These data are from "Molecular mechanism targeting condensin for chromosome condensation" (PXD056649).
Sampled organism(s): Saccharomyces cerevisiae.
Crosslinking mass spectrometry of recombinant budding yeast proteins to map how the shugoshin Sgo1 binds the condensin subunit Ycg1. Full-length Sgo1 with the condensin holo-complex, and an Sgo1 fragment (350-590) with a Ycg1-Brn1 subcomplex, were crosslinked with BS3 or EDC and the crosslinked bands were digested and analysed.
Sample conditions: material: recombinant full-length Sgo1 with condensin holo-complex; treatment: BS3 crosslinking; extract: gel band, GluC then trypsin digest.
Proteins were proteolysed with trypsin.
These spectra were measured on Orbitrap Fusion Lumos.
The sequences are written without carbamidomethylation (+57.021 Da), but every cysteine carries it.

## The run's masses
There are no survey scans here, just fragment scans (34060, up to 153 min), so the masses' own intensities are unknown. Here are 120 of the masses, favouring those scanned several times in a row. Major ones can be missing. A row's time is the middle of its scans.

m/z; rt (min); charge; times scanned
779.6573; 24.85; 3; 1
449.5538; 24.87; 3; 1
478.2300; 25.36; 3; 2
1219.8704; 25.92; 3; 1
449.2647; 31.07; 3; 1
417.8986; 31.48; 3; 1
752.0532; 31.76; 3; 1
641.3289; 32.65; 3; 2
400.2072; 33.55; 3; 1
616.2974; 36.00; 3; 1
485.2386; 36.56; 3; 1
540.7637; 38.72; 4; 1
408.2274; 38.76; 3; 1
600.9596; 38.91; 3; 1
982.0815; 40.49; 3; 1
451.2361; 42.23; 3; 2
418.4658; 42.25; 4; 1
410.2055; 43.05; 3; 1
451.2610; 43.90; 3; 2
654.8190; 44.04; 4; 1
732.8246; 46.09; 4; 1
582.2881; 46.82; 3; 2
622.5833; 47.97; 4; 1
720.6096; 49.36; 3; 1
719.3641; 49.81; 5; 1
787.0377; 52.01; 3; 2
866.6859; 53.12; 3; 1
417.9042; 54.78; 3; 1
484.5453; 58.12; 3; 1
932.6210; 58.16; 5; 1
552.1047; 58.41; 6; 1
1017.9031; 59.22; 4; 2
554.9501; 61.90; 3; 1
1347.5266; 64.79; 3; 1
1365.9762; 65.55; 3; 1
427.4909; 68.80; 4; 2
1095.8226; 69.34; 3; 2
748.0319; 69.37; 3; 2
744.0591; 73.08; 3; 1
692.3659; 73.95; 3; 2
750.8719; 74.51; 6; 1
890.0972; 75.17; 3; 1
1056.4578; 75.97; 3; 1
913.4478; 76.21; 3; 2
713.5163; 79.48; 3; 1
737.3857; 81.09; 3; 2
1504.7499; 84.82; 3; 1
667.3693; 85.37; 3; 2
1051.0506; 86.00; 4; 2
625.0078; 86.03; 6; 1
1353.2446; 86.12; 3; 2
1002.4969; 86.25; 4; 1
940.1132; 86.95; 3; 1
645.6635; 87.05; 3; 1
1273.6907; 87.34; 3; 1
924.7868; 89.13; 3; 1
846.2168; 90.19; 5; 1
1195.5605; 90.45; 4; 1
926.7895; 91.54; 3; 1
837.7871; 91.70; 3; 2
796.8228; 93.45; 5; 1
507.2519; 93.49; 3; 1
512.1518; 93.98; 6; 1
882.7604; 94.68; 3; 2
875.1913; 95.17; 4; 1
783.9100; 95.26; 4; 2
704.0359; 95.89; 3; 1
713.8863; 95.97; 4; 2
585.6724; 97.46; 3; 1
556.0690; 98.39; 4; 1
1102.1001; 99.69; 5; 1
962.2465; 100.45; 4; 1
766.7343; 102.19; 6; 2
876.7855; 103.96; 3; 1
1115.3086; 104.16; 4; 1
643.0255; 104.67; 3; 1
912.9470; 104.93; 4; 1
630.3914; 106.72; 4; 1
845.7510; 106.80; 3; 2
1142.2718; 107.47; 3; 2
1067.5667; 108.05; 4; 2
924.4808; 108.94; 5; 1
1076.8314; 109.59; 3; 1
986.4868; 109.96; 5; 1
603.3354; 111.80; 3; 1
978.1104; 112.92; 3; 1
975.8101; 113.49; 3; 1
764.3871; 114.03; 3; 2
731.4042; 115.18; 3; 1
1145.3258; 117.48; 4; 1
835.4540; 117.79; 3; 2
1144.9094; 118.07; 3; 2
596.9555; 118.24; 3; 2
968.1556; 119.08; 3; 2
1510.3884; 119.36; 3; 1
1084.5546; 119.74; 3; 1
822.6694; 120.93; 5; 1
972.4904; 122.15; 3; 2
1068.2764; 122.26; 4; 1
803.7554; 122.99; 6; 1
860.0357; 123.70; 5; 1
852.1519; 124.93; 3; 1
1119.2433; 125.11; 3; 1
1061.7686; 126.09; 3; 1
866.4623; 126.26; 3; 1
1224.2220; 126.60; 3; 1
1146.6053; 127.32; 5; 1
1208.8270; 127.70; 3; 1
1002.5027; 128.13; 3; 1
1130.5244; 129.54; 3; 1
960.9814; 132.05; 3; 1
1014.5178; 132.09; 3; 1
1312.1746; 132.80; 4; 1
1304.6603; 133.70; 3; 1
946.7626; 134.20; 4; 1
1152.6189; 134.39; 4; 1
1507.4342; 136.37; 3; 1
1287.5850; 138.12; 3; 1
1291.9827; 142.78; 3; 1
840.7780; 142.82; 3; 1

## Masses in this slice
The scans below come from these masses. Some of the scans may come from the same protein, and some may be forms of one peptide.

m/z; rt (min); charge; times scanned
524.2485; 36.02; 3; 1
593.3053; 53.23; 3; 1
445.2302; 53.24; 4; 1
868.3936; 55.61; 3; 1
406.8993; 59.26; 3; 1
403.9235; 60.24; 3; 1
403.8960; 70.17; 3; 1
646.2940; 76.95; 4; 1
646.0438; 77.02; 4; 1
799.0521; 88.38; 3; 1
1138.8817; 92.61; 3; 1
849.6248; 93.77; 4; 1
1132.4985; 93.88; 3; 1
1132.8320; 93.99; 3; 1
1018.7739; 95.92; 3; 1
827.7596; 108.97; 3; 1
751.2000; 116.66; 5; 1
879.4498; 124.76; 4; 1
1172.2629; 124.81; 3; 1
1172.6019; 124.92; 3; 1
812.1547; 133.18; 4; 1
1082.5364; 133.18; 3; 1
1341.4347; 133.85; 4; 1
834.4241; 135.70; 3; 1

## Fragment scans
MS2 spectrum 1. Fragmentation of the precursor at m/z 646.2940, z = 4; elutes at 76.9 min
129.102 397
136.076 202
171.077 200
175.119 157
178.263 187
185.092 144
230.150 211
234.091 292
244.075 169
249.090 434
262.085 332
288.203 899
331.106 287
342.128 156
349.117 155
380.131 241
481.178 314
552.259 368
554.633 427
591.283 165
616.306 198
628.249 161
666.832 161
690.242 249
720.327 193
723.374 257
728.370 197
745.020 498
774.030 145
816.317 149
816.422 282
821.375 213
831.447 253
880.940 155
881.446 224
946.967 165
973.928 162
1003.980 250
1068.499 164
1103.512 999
Matches:
1. CTSPEDMESVLTKPYDSHTDIR at M+1 (0.99)
From: Putative RNA-binding protein involved in heterochromatin assembly (NRP1, P32770)
Annotated peaks: 136.076 -> imm(Y), 175.119 -> y1, 185.092 -> int SP, 230.150 -> int TK, 234.091 -> a2, 244.075 -> b2-H2O, 262.085 -> b2, 288.203 -> y2, 331.106 -> b3-H2O, 342.128 -> int PED, 349.117 -> b3, 552.259 -> y9²⁺, 616.306 -> y10²⁺, 666.832 -> y11²⁺, 690.242 -> b6, 723.374 -> y12²⁺, 728.370 -> y6, 745.020 -> y19³⁺, 774.030 -> y20³⁺, 816.422 -> y14²⁺, 880.940 -> y15²⁺, 881.446 -> y15²⁺ isotope, 1003.980 -> y17²⁺, 1068.499 -> y18²⁺, 1103.512 -> y9

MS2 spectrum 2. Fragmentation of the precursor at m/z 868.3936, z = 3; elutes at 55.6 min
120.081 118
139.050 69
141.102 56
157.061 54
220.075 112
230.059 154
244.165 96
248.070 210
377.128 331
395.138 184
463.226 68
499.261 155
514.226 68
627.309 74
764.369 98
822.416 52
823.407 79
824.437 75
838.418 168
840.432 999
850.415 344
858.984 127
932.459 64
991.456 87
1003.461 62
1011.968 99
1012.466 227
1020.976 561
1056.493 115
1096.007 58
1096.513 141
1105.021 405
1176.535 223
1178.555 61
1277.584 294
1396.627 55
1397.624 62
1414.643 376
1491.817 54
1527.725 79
Matches:
1. CSFPAPSNSQIHTANSNNNVNSSR (0.90)
From: Putative RNA-binding protein involved in heterochromatin assembly (NRP1, P32770)
Annotated peaks: 120.081 -> imm(F), 220.075 -> a2, 230.059 -> b2-H2O, 248.070 -> b2, 377.128 -> b3-H2O, 395.138 -> b3, 463.226 -> y4, 514.226 -> int PSNSQ, 627.309 -> int PSNSQI, 764.369 -> y14²⁺, 991.456 -> y9, 1011.968 -> y19-H2O²⁺, 1012.466 -> y19-NH3²⁺, 1020.976 -> y19²⁺, 1056.493 -> y20²⁺, 1096.007 -> y21-H2O²⁺, 1096.513 -> y21-NH3²⁺, 1105.021 -> y21²⁺, 1176.535 -> y11, 1178.555 -> y22²⁺, 1277.584 -> y12, 1396.627 -> y13-H2O, 1397.624 -> y13-NH3, 1414.643 -> y13, 1527.725 -> y14

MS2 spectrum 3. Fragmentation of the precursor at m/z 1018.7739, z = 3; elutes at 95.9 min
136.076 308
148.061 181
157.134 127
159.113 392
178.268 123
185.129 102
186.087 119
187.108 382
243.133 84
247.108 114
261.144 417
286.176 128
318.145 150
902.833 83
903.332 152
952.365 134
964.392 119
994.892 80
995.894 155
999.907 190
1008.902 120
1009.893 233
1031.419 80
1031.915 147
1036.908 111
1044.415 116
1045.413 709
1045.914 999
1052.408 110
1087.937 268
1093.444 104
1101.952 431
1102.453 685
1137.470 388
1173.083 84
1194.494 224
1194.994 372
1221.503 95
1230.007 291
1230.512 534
Matches:
1. SVVSCDIECHFHNDTGCAIANAYTALE (0.90)
From: Homocitrate synthase, mitochondrial (LYS21, Q12122) (or a close relative)
Annotated peaks: 136.076 -> imm(Y), 148.061 -> y1, 157.134 -> int AI-CO, 159.113 -> a2, 185.129 -> int AI, 186.087 -> int AN, 187.108 -> b2, 243.133 -> y2-H2O, 261.144 -> y2, 286.176 -> b3, 1009.893 -> b17²⁺, 1045.413 -> b18²⁺, 1045.914 -> b18²⁺ isotope, 1093.444 -> b19-NH3²⁺, 1101.952 -> b19²⁺, 1102.453 -> b19²⁺ isotope, 1137.470 -> b20²⁺, 1194.494 -> b21²⁺, 1194.994 -> b21²⁺ isotope, 1221.503 -> b22-NH3²⁺, 1230.007 -> b22²⁺, 1230.512 -> b22²⁺ isotope

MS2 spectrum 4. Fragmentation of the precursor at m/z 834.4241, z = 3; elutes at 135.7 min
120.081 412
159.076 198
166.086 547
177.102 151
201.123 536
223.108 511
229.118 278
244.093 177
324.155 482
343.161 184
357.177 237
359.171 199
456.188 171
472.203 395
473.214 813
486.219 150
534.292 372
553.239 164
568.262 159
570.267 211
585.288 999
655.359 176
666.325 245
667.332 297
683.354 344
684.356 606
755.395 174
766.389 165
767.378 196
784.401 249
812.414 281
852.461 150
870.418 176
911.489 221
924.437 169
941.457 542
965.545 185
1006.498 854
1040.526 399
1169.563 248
Matches:
1. DIENLVADAVEVNIPFNNPITGF (0.99)
From: Homocitrate synthase, mitochondrial (LYS21, Q12122) (or a close relative)
Annotated peaks: 120.081 -> imm(F), 159.076 -> int TG, 166.086 -> y1, 201.123 -> a2, 223.108 -> y2, 229.118 -> b2, 244.093 -> int EN, 324.155 -> y3, 343.161 -> int EVN, 357.177 -> int IEN, 359.171 -> int PFN, 472.203 -> b4, 473.214 -> int PFNN, 534.292 -> y5, 568.262 -> b5-NH3, 570.267 -> int PFNNP, 585.288 -> b5, 667.332 -> b6-NH3, 683.354 -> int PFNNPI, 684.356 -> b6, 755.395 -> b7, 870.418 -> b8, 924.437 -> b9-NH3, 941.457 -> b9, 1006.498 -> y9, 1040.526 -> b10, 1169.563 -> b11

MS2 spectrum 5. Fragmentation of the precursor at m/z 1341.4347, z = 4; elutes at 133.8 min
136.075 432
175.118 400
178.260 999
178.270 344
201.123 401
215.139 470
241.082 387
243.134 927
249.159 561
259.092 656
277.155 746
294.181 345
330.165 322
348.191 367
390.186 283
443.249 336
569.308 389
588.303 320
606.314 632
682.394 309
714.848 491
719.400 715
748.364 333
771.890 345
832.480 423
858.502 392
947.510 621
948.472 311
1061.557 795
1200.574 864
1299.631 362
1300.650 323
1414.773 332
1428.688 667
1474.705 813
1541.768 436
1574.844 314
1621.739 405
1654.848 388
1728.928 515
Matches: unknown

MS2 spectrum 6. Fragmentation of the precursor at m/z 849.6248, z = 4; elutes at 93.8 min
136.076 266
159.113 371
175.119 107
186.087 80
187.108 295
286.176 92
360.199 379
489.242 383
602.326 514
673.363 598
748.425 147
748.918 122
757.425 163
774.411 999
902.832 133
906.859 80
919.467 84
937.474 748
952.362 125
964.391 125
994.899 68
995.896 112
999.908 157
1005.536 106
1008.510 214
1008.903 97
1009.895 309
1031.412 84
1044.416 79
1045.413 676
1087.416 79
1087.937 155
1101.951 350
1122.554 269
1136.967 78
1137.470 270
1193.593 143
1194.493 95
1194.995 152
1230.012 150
Compared with scan 3, this peptide measures about 341.17 Da heavier. The peaks in common include that scan's b2, b3, b17²⁺, b18²⁺, b19²⁺, b20²⁺, b21²⁺ and b22²⁺. Shifted by that mass: that scan's y1 to 489.242 (y5 here), y2 to 602.326 (y6 here).
Matches:
1. SVVSCDIECHFHNDTGCAIANAYTALEGGAR (0.90)
From: Homocitrate synthase, mitochondrial (LYS21, Q12122) (or a close relative)
Annotated peaks: 136.076 -> imm(Y), 159.113 -> a2, 175.119 -> y1, 186.087 -> int AN, 187.108 -> b2, 286.176 -> b3, 360.199 -> y4, 489.242 -> y5, 602.326 -> y6, 673.363 -> y7, 774.411 -> y8, 919.467 -> y9-H2O, 937.474 -> y9, 1008.510 -> y10, 1009.895 -> b17²⁺, 1045.413 -> b18²⁺, 1101.951 -> b19²⁺, 1122.554 -> y11, 1137.470 -> b20²⁺, 1193.593 -> y12, 1194.493 -> b21²⁺, 1194.995 -> b21²⁺ isotope, 1230.012 -> b22²⁺

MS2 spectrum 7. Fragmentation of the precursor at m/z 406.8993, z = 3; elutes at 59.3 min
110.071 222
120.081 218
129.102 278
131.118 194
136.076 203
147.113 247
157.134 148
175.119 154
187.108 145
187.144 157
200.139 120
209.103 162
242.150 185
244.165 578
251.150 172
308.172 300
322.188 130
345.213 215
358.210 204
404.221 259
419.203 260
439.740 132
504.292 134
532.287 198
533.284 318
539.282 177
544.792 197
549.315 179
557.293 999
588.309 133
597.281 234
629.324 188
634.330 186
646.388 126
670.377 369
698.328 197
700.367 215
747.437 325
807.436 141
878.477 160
Matches:
1. LQVAHLPDTPK (0.99)
From: Putative RNA-binding protein involved in heterochromatin assembly (NRP1, P32770)
Annotated peaks: 110.071 -> imm(H), 129.102 -> y1-H2O, 147.113 -> y1, 209.103 -> int AH, 242.150 -> b2, 244.165 -> y2, 251.150 -> int HL, 308.172 -> int VAH, 322.188 -> int AHL, 345.213 -> y3, 404.221 -> y7²⁺, 439.740 -> y8²⁺, 532.287 -> b5-NH3, 539.282 -> y5-H2O, 544.792 -> y10-NH3²⁺, 549.315 -> b5, 557.293 -> y5, 670.377 -> y6, 807.436 -> y7, 878.477 -> y8

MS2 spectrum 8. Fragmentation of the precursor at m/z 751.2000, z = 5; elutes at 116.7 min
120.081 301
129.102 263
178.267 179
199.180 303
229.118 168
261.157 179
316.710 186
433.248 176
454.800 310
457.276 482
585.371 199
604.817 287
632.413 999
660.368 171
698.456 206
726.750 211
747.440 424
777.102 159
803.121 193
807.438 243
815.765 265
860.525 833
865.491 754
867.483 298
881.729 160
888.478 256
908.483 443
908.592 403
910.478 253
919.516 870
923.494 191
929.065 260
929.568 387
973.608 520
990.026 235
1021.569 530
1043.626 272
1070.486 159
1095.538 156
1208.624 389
Matches:
1. LGDVRPLNIDDVDSIIKDFHAELST[Phospho]PLLKPVNK (0.45)
2. LGDVRPLNIDDVDSIIKDFHAELS[Phospho]TPLLKPVNK (0.25)
3. LGDVRPLNIDDVDS[Phospho]IIKDFHAELSTPLLKPVNK (0.10)
Too few site-determining ions to place the modification firmly.
From: Homocitrate synthase, mitochondrial (LYS21, Q12122), if the peptide is right
Annotated peaks under the best match: 120.081 -> imm(F), 129.102 -> y1-H2O, 261.157 -> y2, 433.248 -> b8²⁺, 454.800 -> y8²⁺, 457.276 -> y4, 585.371 -> y5, 604.817 -> b11²⁺, 698.456 -> y6, 815.765 -> y21³⁺, 865.491 -> b8, 908.592 -> y8, 990.026 -> b18²⁺, 1208.624 -> b11

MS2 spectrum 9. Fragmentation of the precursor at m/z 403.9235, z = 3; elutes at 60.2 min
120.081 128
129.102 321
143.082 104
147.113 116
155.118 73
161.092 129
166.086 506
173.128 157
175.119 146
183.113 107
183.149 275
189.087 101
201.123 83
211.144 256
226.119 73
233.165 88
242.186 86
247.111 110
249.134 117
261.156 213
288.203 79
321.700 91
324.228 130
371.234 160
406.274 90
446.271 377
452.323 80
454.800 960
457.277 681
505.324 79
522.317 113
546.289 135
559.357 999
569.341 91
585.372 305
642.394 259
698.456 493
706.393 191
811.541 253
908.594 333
Matches:
1. LSTPLLKPVNK (0.99)
From: Homocitrate synthase, mitochondrial (LYS21, Q12122)
Annotated peaks: 129.102 -> y1-H2O, 147.113 -> y1, 161.092 -> int ST-CO, 173.128 -> a2, 183.113 -> b2-H2O, 183.149 -> int PL-CO, 189.087 -> int ST, 201.123 -> b2, 211.144 -> int PL, 242.186 -> int LK, 261.156 -> y2, 324.228 -> int PLL, 406.274 -> y7²⁺, 452.323 -> int PLLK, 454.800 -> y8²⁺, 457.277 -> y4, 505.324 -> y9²⁺, 585.372 -> y5, 698.456 -> y6, 811.541 -> y7, 908.594 -> y8

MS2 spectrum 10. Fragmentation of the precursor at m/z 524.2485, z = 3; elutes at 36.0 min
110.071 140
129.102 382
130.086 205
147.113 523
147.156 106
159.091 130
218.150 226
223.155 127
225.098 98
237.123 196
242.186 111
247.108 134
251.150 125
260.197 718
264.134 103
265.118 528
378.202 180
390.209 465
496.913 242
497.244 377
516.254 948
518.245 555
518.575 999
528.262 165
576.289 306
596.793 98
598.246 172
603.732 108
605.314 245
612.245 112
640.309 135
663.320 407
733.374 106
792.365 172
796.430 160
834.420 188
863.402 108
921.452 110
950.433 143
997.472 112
Matches:
1. QYSHGKDM[Oxidation]NYIAK (0.90)
From: Homocitrate synthase, mitochondrial (LYS21, Q12122) (or a close relative)
Annotated peaks: 110.071 -> imm(H), 129.102 -> y1-H2O, 130.086 -> y1-NH3, 147.113 -> y1, 218.150 -> y2, 264.134 -> a2, 518.245 -> precursor-H2O³⁺, 518.575 -> precursor-NH3³⁺, 528.262 -> y9²⁺, 596.793 -> y10²⁺, 612.245 -> b10-NH3²⁺, 640.309 -> y11²⁺

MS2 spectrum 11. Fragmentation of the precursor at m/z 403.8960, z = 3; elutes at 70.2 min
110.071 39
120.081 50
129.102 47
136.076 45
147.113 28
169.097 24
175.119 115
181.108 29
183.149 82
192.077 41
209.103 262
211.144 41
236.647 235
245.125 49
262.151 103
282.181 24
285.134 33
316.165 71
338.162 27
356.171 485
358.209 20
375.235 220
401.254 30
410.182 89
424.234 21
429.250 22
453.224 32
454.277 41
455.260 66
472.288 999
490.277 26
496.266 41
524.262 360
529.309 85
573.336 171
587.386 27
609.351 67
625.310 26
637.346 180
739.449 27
Matches:
1. AHFPAITPLSR (0.99)
From: Putative RNA-binding protein involved in heterochromatin assembly (NRP1, P32770)
Annotated peaks: 110.071 -> imm(H), 120.081 -> imm(F), 169.097 -> int PA, 175.119 -> y1, 181.108 -> a2, 183.149 -> int PL-CO, 209.103 -> b2, 211.144 -> int PL, 236.647 -> y4²⁺, 245.125 -> y2-NH3, 262.151 -> y2, 282.181 -> int PAI, 285.134 -> int HF, 316.165 -> int FPA, 338.162 -> b3-H2O, 356.171 -> b3, 358.209 -> y3-NH3, 375.235 -> y3, 429.250 -> int FPAI, 453.224 -> b4, 454.277 -> y4-H2O, 455.260 -> y4-NH3, 472.288 -> y4, 496.266 -> a5, 524.262 -> b5, 573.336 -> y5, 609.351 -> a6, 637.346 -> b6, 739.449 -> y7-H2O

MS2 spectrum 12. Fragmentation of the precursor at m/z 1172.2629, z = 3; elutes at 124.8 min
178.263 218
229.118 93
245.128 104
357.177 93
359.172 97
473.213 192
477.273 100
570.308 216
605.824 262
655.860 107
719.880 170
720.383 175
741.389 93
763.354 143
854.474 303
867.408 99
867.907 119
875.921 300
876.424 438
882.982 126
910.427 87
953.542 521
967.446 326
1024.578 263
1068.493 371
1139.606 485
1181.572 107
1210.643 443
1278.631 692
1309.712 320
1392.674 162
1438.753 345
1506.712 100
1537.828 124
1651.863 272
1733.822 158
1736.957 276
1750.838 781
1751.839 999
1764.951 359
Matches:
1. IRDIENLVADAVEVNIPFNNPITGFCAFTHK (0.99)
From: Homocitrate synthase, mitochondrial (LYS21, Q12122) (or a close relative)
Annotated peaks: 229.118 -> int DI, 245.128 -> int PF, 357.177 -> int IEN, 359.172 -> int PFN, 473.213 -> int PFNN, 477.273 -> b8²⁺, 570.308 -> b10²⁺, 605.824 -> b11²⁺, 719.880 -> b13²⁺, 720.383 -> b13²⁺ isotope, 741.389 -> b6, 763.354 -> y6, 854.474 -> b7, 867.408 -> y15-NH3²⁺, 867.907 -> y15-NH3²⁺ isotope, 875.921 -> y15²⁺, 876.424 -> y15²⁺ isotope, 882.982 -> b16²⁺, 910.427 -> y7, 953.542 -> b8, 967.446 -> y8, 1024.578 -> b9, 1068.493 -> y9, 1139.606 -> b10, 1181.572 -> y10, 1210.643 -> b11, 1278.631 -> y11, 1309.712 -> b12, 1392.674 -> y12, 1438.753 -> b13, 1506.712 -> y13, 1537.828 -> b14, 1651.863 -> b15, 1733.822 -> y15-NH3, 1736.957 -> a16, 1750.838 -> y15, 1751.839 -> y15 isotope, 1764.951 -> b16

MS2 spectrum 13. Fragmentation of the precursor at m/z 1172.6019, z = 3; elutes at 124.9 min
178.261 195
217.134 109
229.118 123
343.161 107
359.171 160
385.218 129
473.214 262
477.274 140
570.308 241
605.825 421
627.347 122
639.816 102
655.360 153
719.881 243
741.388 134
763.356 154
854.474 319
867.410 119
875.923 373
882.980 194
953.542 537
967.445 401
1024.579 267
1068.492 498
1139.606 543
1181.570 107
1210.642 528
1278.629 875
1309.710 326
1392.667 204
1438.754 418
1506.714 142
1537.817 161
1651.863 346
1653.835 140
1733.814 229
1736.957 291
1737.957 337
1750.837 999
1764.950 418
Matches:
1. IRDIENLVADAVEVNIPFNNPITGFCAFTHK at M+1 (0.99)
From: Homocitrate synthase, mitochondrial (LYS21, Q12122) (or a close relative)
Annotated peaks: 229.118 -> int DI, 343.161 -> int EVN, 359.171 -> int PFN, 385.218 -> b3, 473.214 -> int PFNN, 477.274 -> b8²⁺, 570.308 -> b10²⁺, 605.825 -> b11²⁺, 627.347 -> b5, 639.816 -> y11²⁺, 655.360 -> b12²⁺, 719.881 -> b13²⁺, 741.388 -> b6, 763.356 -> y6, 854.474 -> b7, 867.410 -> y15-NH3²⁺, 875.923 -> y15²⁺, 882.980 -> b16²⁺, 953.542 -> b8, 967.445 -> y8, 1024.579 -> b9, 1068.492 -> y9, 1139.606 -> b10, 1181.570 -> y10, 1210.642 -> b11, 1278.629 -> y11, 1309.710 -> b12, 1392.667 -> y12, 1438.754 -> b13, 1506.714 -> y13, 1537.817 -> b14, 1651.863 -> b15, 1733.814 -> y15-NH3, 1736.957 -> a16, 1737.957 -> a16 isotope, 1750.837 -> y15, 1764.950 -> b16

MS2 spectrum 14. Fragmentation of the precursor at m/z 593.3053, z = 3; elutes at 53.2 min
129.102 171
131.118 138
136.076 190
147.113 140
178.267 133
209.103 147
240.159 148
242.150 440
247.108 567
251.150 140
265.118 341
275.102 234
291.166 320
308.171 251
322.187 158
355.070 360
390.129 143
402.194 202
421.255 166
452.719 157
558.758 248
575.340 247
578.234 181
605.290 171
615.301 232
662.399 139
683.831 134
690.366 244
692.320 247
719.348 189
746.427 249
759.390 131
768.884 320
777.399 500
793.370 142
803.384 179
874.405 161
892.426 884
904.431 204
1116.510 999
Compared with scan 7, this peptide measures about 559.22 Da heavier. Shared peaks include scan 7's b2. Shifted by that mass, divided by the ion's charge: that scan's y2 to 803.384 (y6 here), y3 to 904.431 (y7 here), y5 to 1116.510 (y9 here), y7²⁺ to 683.831 (y11²⁺ here), y8²⁺ to 719.348 (y12²⁺ here).
Matches:
1. LQVAHLPDTPKDQCR (0.99)
From: Putative RNA-binding protein involved in heterochromatin assembly (NRP1, P32770)
Annotated peaks: 242.150 -> b2, 308.171 -> int VAH, 322.187 -> int AHL, 402.194 -> y6²⁺, 421.255 -> int VAHL, 452.719 -> y7²⁺, 558.758 -> y9²⁺, 578.234 -> y4, 615.301 -> y10²⁺, 662.399 -> b6, 683.831 -> y11²⁺, 719.348 -> y12²⁺, 768.884 -> y13²⁺, 803.384 -> y6, 904.431 -> y7, 1116.510 -> y9

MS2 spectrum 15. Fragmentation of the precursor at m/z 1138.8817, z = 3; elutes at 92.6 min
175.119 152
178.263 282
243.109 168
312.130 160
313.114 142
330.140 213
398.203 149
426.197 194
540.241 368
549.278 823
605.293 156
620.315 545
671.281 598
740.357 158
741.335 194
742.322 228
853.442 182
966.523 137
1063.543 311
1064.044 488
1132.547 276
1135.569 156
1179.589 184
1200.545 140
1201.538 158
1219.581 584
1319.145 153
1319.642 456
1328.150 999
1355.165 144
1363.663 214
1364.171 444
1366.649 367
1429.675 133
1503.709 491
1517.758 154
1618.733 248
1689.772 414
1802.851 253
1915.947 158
Matches:
1. QNSLNMAPSNSGSPIIIADHFSGNNNIAPNYR at M+1 (0.99)
From: Putative RNA-binding protein involved in heterochromatin assembly (NRP1, P32770)
Annotated peaks: 175.119 -> y1, 243.109 -> b2, 312.130 -> b3-H2O, 313.114 -> b3-NH3, 330.140 -> b3, 426.197 -> b4-NH3, 540.241 -> b5-NH3, 549.278 -> y4, 620.315 -> y5, 671.281 -> b6-NH3, 741.335 -> b7-H2O, 742.322 -> b7-NH3, 1063.543 -> y19²⁺, 1064.044 -> y19²⁺ isotope, 1132.547 -> y10, 1135.569 -> y21²⁺, 1201.538 -> b12, 1219.581 -> y11, 1319.145 -> y25-H2O²⁺, 1319.642 -> y25-NH3²⁺, 1328.150 -> y25²⁺, 1355.165 -> y26-NH3²⁺, 1363.663 -> y26²⁺, 1364.171 -> y26²⁺ isotope, 1366.649 -> y12, 1503.709 -> y13, 1618.733 -> y14, 1689.772 -> y15, 1802.851 -> y16, 1915.947 -> y17

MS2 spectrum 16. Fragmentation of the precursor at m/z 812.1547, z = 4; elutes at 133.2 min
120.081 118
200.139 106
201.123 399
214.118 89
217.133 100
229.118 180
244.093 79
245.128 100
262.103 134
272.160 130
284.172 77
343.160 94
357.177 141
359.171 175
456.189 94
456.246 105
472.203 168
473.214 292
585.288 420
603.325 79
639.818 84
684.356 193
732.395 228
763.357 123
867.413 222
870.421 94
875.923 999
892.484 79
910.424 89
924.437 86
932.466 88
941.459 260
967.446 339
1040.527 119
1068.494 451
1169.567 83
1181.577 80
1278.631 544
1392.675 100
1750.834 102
Relative to scan 12, the neutral mass is about 269.18 Da lighter. The peaks in common include scan 12's y7, y8, y9, y10, y11, y12, y15 and y15²⁺. Shifted by that mass: that scan's b6 to 472.203 (b4 here), b7 to 585.288 (b5 here), b8 to 684.356 (b6 here), b10 to 870.421 (b8 here), b11 to 941.459 (b9 here).
Matches:
1. DIENLVADAVEVNIPFNNPITGFCAFTHK (0.99)
From: Homocitrate synthase, mitochondrial (LYS21, Q12122) (or a close relative)
Annotated peaks: 120.081 -> imm(F), 201.123 -> a2, 214.118 -> int VN, 217.133 -> int PF-CO, 229.118 -> b2, 244.093 -> int EN, 245.128 -> int PF, 272.160 -> int ITG, 284.172 -> y2, 343.160 -> int EVN, 357.177 -> int IEN, 359.171 -> int PFN, 456.246 -> int ENLV, 472.203 -> b4, 473.214 -> int PFNN, 585.288 -> b5, 603.325 -> y5, 639.818 -> y11²⁺, 684.356 -> b6, 763.357 -> y6, 867.413 -> y15-NH3²⁺, 870.421 -> b8, 875.923 -> y15²⁺, 910.424 -> y7, 924.437 -> b9-NH3, 932.466 -> y16²⁺, 941.459 -> b9, 967.446 -> y8, 1040.527 -> b10, 1068.494 -> y9, 1169.567 -> b11, 1181.577 -> y10, 1278.631 -> y11, 1392.675 -> y12, 1750.834 -> y15

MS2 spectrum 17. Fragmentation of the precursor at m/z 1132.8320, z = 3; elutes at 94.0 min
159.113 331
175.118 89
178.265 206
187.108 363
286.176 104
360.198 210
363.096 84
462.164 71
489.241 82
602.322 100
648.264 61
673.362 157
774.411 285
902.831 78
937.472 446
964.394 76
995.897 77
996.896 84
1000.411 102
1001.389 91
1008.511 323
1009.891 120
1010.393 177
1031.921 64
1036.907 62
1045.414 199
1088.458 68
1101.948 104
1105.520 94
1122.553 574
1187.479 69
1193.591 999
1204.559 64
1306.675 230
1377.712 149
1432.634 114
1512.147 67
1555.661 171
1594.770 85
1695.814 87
Matches:
1. SVVSCDIECHFHNDTGCAIANAYTALEGGAR at M+1 (0.99)
From: Homocitrate synthase, mitochondrial (LYS21, Q12122) (or a close relative)
Annotated peaks: 159.113 -> a2, 175.118 -> y1, 187.108 -> b2, 286.176 -> b3, 360.198 -> y4, 363.096 -> int SCD, 462.164 -> int VSCD, 489.241 -> y5, 602.322 -> y6, 648.264 -> b6, 673.362 -> y7, 774.411 -> y8, 937.472 -> y9, 1008.511 -> y10, 1009.891 -> b17²⁺, 1010.393 -> b17²⁺ isotope, 1045.414 -> b18²⁺, 1101.948 -> b19²⁺, 1105.520 -> y11-NH3, 1122.553 -> y11, 1187.479 -> b10, 1193.591 -> y12, 1306.675 -> y13, 1377.712 -> y14, 1512.147 -> y27²⁺, 1555.661 -> y28²⁺, 1594.770 -> y16, 1695.814 -> y17

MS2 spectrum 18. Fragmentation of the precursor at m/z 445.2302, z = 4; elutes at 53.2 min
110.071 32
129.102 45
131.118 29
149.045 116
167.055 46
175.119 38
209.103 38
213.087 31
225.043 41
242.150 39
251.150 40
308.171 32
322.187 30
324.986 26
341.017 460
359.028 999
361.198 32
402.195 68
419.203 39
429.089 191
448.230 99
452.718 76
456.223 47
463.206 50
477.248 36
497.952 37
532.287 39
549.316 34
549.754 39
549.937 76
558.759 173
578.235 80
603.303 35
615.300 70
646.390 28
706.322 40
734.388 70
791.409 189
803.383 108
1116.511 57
Same neutral mass as scan 14, in a different charge state and at about the same time. Shared peaks include that scan's b2, y4, y6, y6²⁺, y7²⁺, y9, y9²⁺ and y10²⁺.
Matches:
1. LQVAHLPDTPKDQCR (0.99)
From: Putative RNA-binding protein involved in heterochromatin assembly (NRP1, P32770)
Annotated peaks: 110.071 -> imm(H), 175.119 -> y1, 242.150 -> b2, 308.171 -> int VAH, 322.187 -> int AHL, 402.195 -> y6²⁺, 452.718 -> y7²⁺, 456.223 -> y11³⁺, 463.206 -> y3, 532.287 -> b5-NH3, 549.316 -> b5, 549.754 -> y9-H2O²⁺, 558.759 -> y9²⁺, 578.235 -> y4, 615.300 -> y10²⁺, 803.383 -> y6, 1116.511 -> y9

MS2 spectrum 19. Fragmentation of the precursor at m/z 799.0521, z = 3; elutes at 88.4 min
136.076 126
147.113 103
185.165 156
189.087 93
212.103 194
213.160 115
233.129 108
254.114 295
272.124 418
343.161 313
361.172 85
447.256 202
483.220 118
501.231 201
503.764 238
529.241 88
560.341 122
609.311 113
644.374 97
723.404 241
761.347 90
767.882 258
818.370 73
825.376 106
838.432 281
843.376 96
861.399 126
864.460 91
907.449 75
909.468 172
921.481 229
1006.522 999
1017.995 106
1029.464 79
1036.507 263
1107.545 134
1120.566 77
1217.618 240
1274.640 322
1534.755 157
Matches:
1. STTAPTTSNPYGPNPADYLSNVK (0.99)
From: Homocitrate synthase, mitochondrial (LYS21, Q12122)
Annotated peaks: 136.076 -> imm(Y), 147.113 -> y1, 189.087 -> b2, 212.103 -> int NP, 272.124 -> b3-H2O, 343.161 -> b4-H2O, 361.172 -> b4, 447.256 -> y4, 501.231 -> int PTTSN, 503.764 -> y9²⁺, 529.241 -> int PYGPN, 560.341 -> y5, 609.311 -> y11²⁺, 723.404 -> y6, 767.882 -> y14²⁺, 838.432 -> y7, 861.399 -> b9, 909.468 -> y8, 1006.522 -> y9, 1017.995 -> y19²⁺, 1120.566 -> y10, 1217.618 -> y11, 1274.640 -> y12, 1534.755 -> y14

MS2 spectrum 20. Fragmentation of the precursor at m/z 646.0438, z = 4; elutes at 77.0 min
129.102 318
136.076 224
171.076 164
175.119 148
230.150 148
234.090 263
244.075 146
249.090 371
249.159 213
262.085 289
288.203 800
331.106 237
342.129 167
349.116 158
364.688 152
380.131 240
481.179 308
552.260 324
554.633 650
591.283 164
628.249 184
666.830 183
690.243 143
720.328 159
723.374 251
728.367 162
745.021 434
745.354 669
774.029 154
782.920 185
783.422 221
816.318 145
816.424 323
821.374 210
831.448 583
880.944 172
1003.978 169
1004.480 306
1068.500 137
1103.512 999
Matches:
1. CTSPEDMESVLTKPYDSHTDIR (0.99)
From: Putative RNA-binding protein involved in heterochromatin assembly (NRP1, P32770)
Annotated peaks: 136.076 -> imm(Y), 175.119 -> y1, 230.150 -> int TK, 234.090 -> a2, 244.075 -> b2-H2O, 262.085 -> b2, 288.203 -> y2, 331.106 -> b3-H2O, 342.129 -> int PED, 349.116 -> b3, 364.688 -> y6²⁺, 552.260 -> y9²⁺, 666.830 -> y11²⁺, 690.243 -> b6, 723.374 -> y12²⁺, 728.367 -> y6, 745.021 -> y19³⁺, 745.354 -> y19³⁺ isotope, 774.029 -> y20³⁺, 816.424 -> y14²⁺, 880.944 -> y15²⁺, 1003.978 -> y17²⁺, 1004.480 -> y17²⁺ isotope, 1068.500 -> y18²⁺, 1103.512 -> y9

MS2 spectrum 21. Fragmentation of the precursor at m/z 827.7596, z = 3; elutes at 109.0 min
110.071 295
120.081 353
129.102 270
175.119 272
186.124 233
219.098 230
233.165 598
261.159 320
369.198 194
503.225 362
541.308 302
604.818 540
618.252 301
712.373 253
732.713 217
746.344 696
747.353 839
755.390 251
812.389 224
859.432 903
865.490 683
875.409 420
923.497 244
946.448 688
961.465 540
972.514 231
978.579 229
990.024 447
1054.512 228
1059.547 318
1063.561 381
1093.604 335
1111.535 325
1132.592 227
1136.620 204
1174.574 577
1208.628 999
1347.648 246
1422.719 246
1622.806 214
Matches:
1. LGDVRPLNIDDVDSIIKDFHAE (0.99)
From: Homocitrate synthase, mitochondrial (LYS21, Q12122)
Annotated peaks: 110.071 -> imm(H), 120.081 -> imm(F), 219.098 -> y2, 503.225 -> y4, 541.308 -> b5, 604.818 -> b11²⁺, 618.252 -> y5, 732.713 -> y19³⁺, 746.344 -> y6, 859.432 -> y7, 865.490 -> b8, 972.514 -> y8, 978.579 -> b9, 990.024 -> b18²⁺, 1059.547 -> y9, 1063.561 -> b19²⁺, 1093.604 -> b10, 1174.574 -> y10, 1208.628 -> b11, 1422.719 -> b13

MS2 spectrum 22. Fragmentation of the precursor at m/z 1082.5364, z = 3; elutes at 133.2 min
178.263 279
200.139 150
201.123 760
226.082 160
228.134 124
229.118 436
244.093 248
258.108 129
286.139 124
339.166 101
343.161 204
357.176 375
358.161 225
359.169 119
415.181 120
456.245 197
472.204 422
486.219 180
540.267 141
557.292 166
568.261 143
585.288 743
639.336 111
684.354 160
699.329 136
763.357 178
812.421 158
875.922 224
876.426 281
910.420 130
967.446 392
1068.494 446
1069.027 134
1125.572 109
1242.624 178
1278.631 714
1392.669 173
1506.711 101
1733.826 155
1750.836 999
Same neutral mass as scan 16, at another charge and at about the same time. Recurring here: that scan's y6, y7, y8, y9, y11, y12, y15 and y15²⁺.
Matches:
1. DIENLVADAVEVNIPFNNPITGFCAFTHK (0.90)
From: Homocitrate synthase, mitochondrial (LYS21, Q12122) (or a close relative)
Annotated peaks: 200.139 -> int NL-CO, 201.123 -> a2, 226.082 -> int EN-H2O, 228.134 -> int NL, 229.118 -> b2, 244.093 -> int EN, 258.108 -> int ADA, 286.139 -> int VAD, 339.166 -> int IEN-H2O, 343.161 -> int EVN, 357.176 -> int IEN, 358.161 -> b3, 359.169 -> int PFN, 415.181 -> int DAVE, 456.245 -> int ENLV, 472.204 -> b4, 557.292 -> a5, 568.261 -> b5-NH3, 585.288 -> b5, 684.354 -> b6, 763.357 -> y6, 875.922 -> y15²⁺, 876.426 -> y15²⁺ isotope, 910.420 -> y7, 967.446 -> y8, 1068.494 -> y9, 1278.631 -> y11, 1392.669 -> y12, 1506.711 -> y13, 1750.836 -> y15

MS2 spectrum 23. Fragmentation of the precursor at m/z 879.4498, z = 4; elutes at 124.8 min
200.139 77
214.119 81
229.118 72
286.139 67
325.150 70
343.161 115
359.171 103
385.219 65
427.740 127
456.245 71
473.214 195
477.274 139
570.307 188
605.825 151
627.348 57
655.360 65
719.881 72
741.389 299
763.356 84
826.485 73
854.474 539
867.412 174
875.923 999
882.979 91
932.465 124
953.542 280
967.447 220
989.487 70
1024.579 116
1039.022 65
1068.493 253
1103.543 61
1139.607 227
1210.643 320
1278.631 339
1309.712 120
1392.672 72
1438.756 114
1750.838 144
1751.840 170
Same neutral mass as scan 12, in a different charge state and at about the same time. The peaks in common include scan 12's b16²⁺, y6, y8, y9, y11, y12, y15 and y15²⁺.
Matches:
1. IRDIENLVADAVEVNIPFNNPITGFCAFTHK (0.99)
From: Homocitrate synthase, mitochondrial (LYS21, Q12122) (or a close relative)
Annotated peaks: 214.119 -> int VN, 229.118 -> int DI, 286.139 -> int VAD, 325.150 -> int EVN-H2O, 343.161 -> int EVN, 359.171 -> int PFN, 385.219 -> b3, 427.740 -> b7²⁺, 456.245 -> int ENLV, 473.214 -> int PFNN, 477.274 -> b8²⁺, 570.307 -> b10²⁺, 605.825 -> b11²⁺, 627.348 -> b5, 655.360 -> b12²⁺, 719.881 -> b13²⁺, 741.389 -> b6, 763.356 -> y6, 854.474 -> b7, 867.412 -> y15-NH3²⁺, 875.923 -> y15²⁺, 882.979 -> b16²⁺, 932.465 -> y16²⁺, 953.542 -> b8, 967.447 -> y8, 989.487 -> y17²⁺, 1024.579 -> b9, 1039.022 -> y18²⁺, 1068.493 -> y9, 1103.543 -> y19²⁺, 1139.607 -> b10, 1210.643 -> b11, 1278.631 -> y11, 1309.712 -> b12, 1392.672 -> y12, 1438.756 -> b13, 1750.838 -> y15, 1751.840 -> y15 isotope

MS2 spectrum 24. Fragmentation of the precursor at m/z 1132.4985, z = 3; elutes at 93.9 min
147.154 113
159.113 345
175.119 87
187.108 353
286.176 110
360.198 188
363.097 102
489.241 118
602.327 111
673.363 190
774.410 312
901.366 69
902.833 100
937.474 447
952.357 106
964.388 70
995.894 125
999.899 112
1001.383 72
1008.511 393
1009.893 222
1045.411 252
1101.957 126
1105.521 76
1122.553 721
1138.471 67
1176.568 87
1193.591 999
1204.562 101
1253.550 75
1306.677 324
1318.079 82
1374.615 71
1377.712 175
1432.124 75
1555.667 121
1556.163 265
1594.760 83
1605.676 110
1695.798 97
Same neutral mass as scan 6, in a different charge state and at about the same time. Recurring here: scan 6's y5, y6, y7, y8, y9, y10, y11 and y12.
Matches:
1. SVVSCDIECHFHNDTGCAIANAYTALEGGAR (0.99)
From: Homocitrate synthase, mitochondrial (LYS21, Q12122) (or a close relative)
Annotated peaks: 159.113 -> a2, 175.119 -> y1, 187.108 -> b2, 286.176 -> b3, 360.198 -> y4, 363.097 -> int SCD, 489.241 -> y5, 602.327 -> y6, 673.363 -> y7, 774.410 -> y8, 901.366 -> b15²⁺, 937.474 -> y9, 1001.383 -> b17-NH3²⁺, 1008.511 -> y10, 1009.893 -> b17²⁺, 1045.411 -> b18²⁺, 1101.957 -> b19²⁺, 1105.521 -> y11-NH3, 1122.553 -> y11, 1176.568 -> y12-NH3, 1193.591 -> y12, 1253.550 -> y23²⁺, 1306.677 -> y13, 1318.079 -> y24²⁺, 1374.615 -> y25²⁺, 1377.712 -> y14, 1432.124 -> y26²⁺, 1555.667 -> y28²⁺, 1556.163 -> y28²⁺ isotope, 1594.760 -> y16, 1695.798 -> y17

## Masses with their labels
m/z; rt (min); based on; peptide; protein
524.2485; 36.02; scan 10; QYSHGKDM[Oxidation]NYIAK; LYS21 (or a close relative)
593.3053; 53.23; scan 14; LQVAHLPDTPKDQCR; NRP1
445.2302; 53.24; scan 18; LQVAHLPDTPKDQCR; NRP1
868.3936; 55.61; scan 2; CSFPAPSNSQIHTANSNNNVNSSR; NRP1
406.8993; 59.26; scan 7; LQVAHLPDTPK; NRP1
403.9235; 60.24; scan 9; LSTPLLKPVNK; LYS21
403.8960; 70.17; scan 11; AHFPAITPLSR; NRP1
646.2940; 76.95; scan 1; CTSPEDMESVLTKPYDSHTDIR at M+1; NRP1
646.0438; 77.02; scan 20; CTSPEDMESVLTKPYDSHTDIR; NRP1
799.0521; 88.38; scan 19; STTAPTTSNPYGPNPADYLSNVK; LYS21
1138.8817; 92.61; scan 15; QNSLNMAPSNSGSPIIIADHFSGNNNIAPNYR at M+1; NRP1
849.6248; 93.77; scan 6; SVVSCDIECHFHNDTGCAIANAYTALEGGAR; LYS21 (or a close relative)
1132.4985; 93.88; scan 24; SVVSCDIECHFHNDTGCAIANAYTALEGGAR; LYS21 (or a close relative)
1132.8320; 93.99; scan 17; SVVSCDIECHFHNDTGCAIANAYTALEGGAR at M+1; LYS21 (or a close relative)
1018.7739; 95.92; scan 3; SVVSCDIECHFHNDTGCAIANAYTALE; LYS21 (or a close relative)
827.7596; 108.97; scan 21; LGDVRPLNIDDVDSIIKDFHAE; LYS21
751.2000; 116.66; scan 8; LGDVRPLNIDDVDSIIKDFHAELST[Phospho]PLLKPVNK (only a guess); LYS21, if the peptide is right
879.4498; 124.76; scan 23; IRDIENLVADAVEVNIPFNNPITGFCAFTHK; LYS21 (or a close relative)
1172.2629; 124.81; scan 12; IRDIENLVADAVEVNIPFNNPITGFCAFTHK; LYS21 (or a close relative)
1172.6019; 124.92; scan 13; IRDIENLVADAVEVNIPFNNPITGFCAFTHK at M+1; LYS21 (or a close relative)
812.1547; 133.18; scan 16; DIENLVADAVEVNIPFNNPITGFCAFTHK; LYS21 (or a close relative)
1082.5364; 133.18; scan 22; DIENLVADAVEVNIPFNNPITGFCAFTHK; LYS21 (or a close relative)
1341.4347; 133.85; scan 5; unknown; -
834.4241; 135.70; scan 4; DIENLVADAVEVNIPFNNPITGF; LYS21 (or a close relative)

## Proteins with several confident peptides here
- Scans 1, 2, 7, 11, 14, 15, 18 and 20: 6 peptides of Putative RNA-binding protein involved in heterochromatin assembly (NRP1, P32770). These scans cover residues 8-22, 197-218, 378-401 and 446-488 of its 719 residues.
- Scans 3, 4, 6, 9, 10, 12, 13, 16, 17, 19, 21, 22, 23 and 24: 9 peptides of Homocitrate synthase, mitochondrial (LYS21, Q12122). These scans cover residues 13-35, 136-148, 217-247, 289-319 and 386-418 of its 440 residues. 6 of the peptides could also come from a close relative. Scan 8 may belong here too.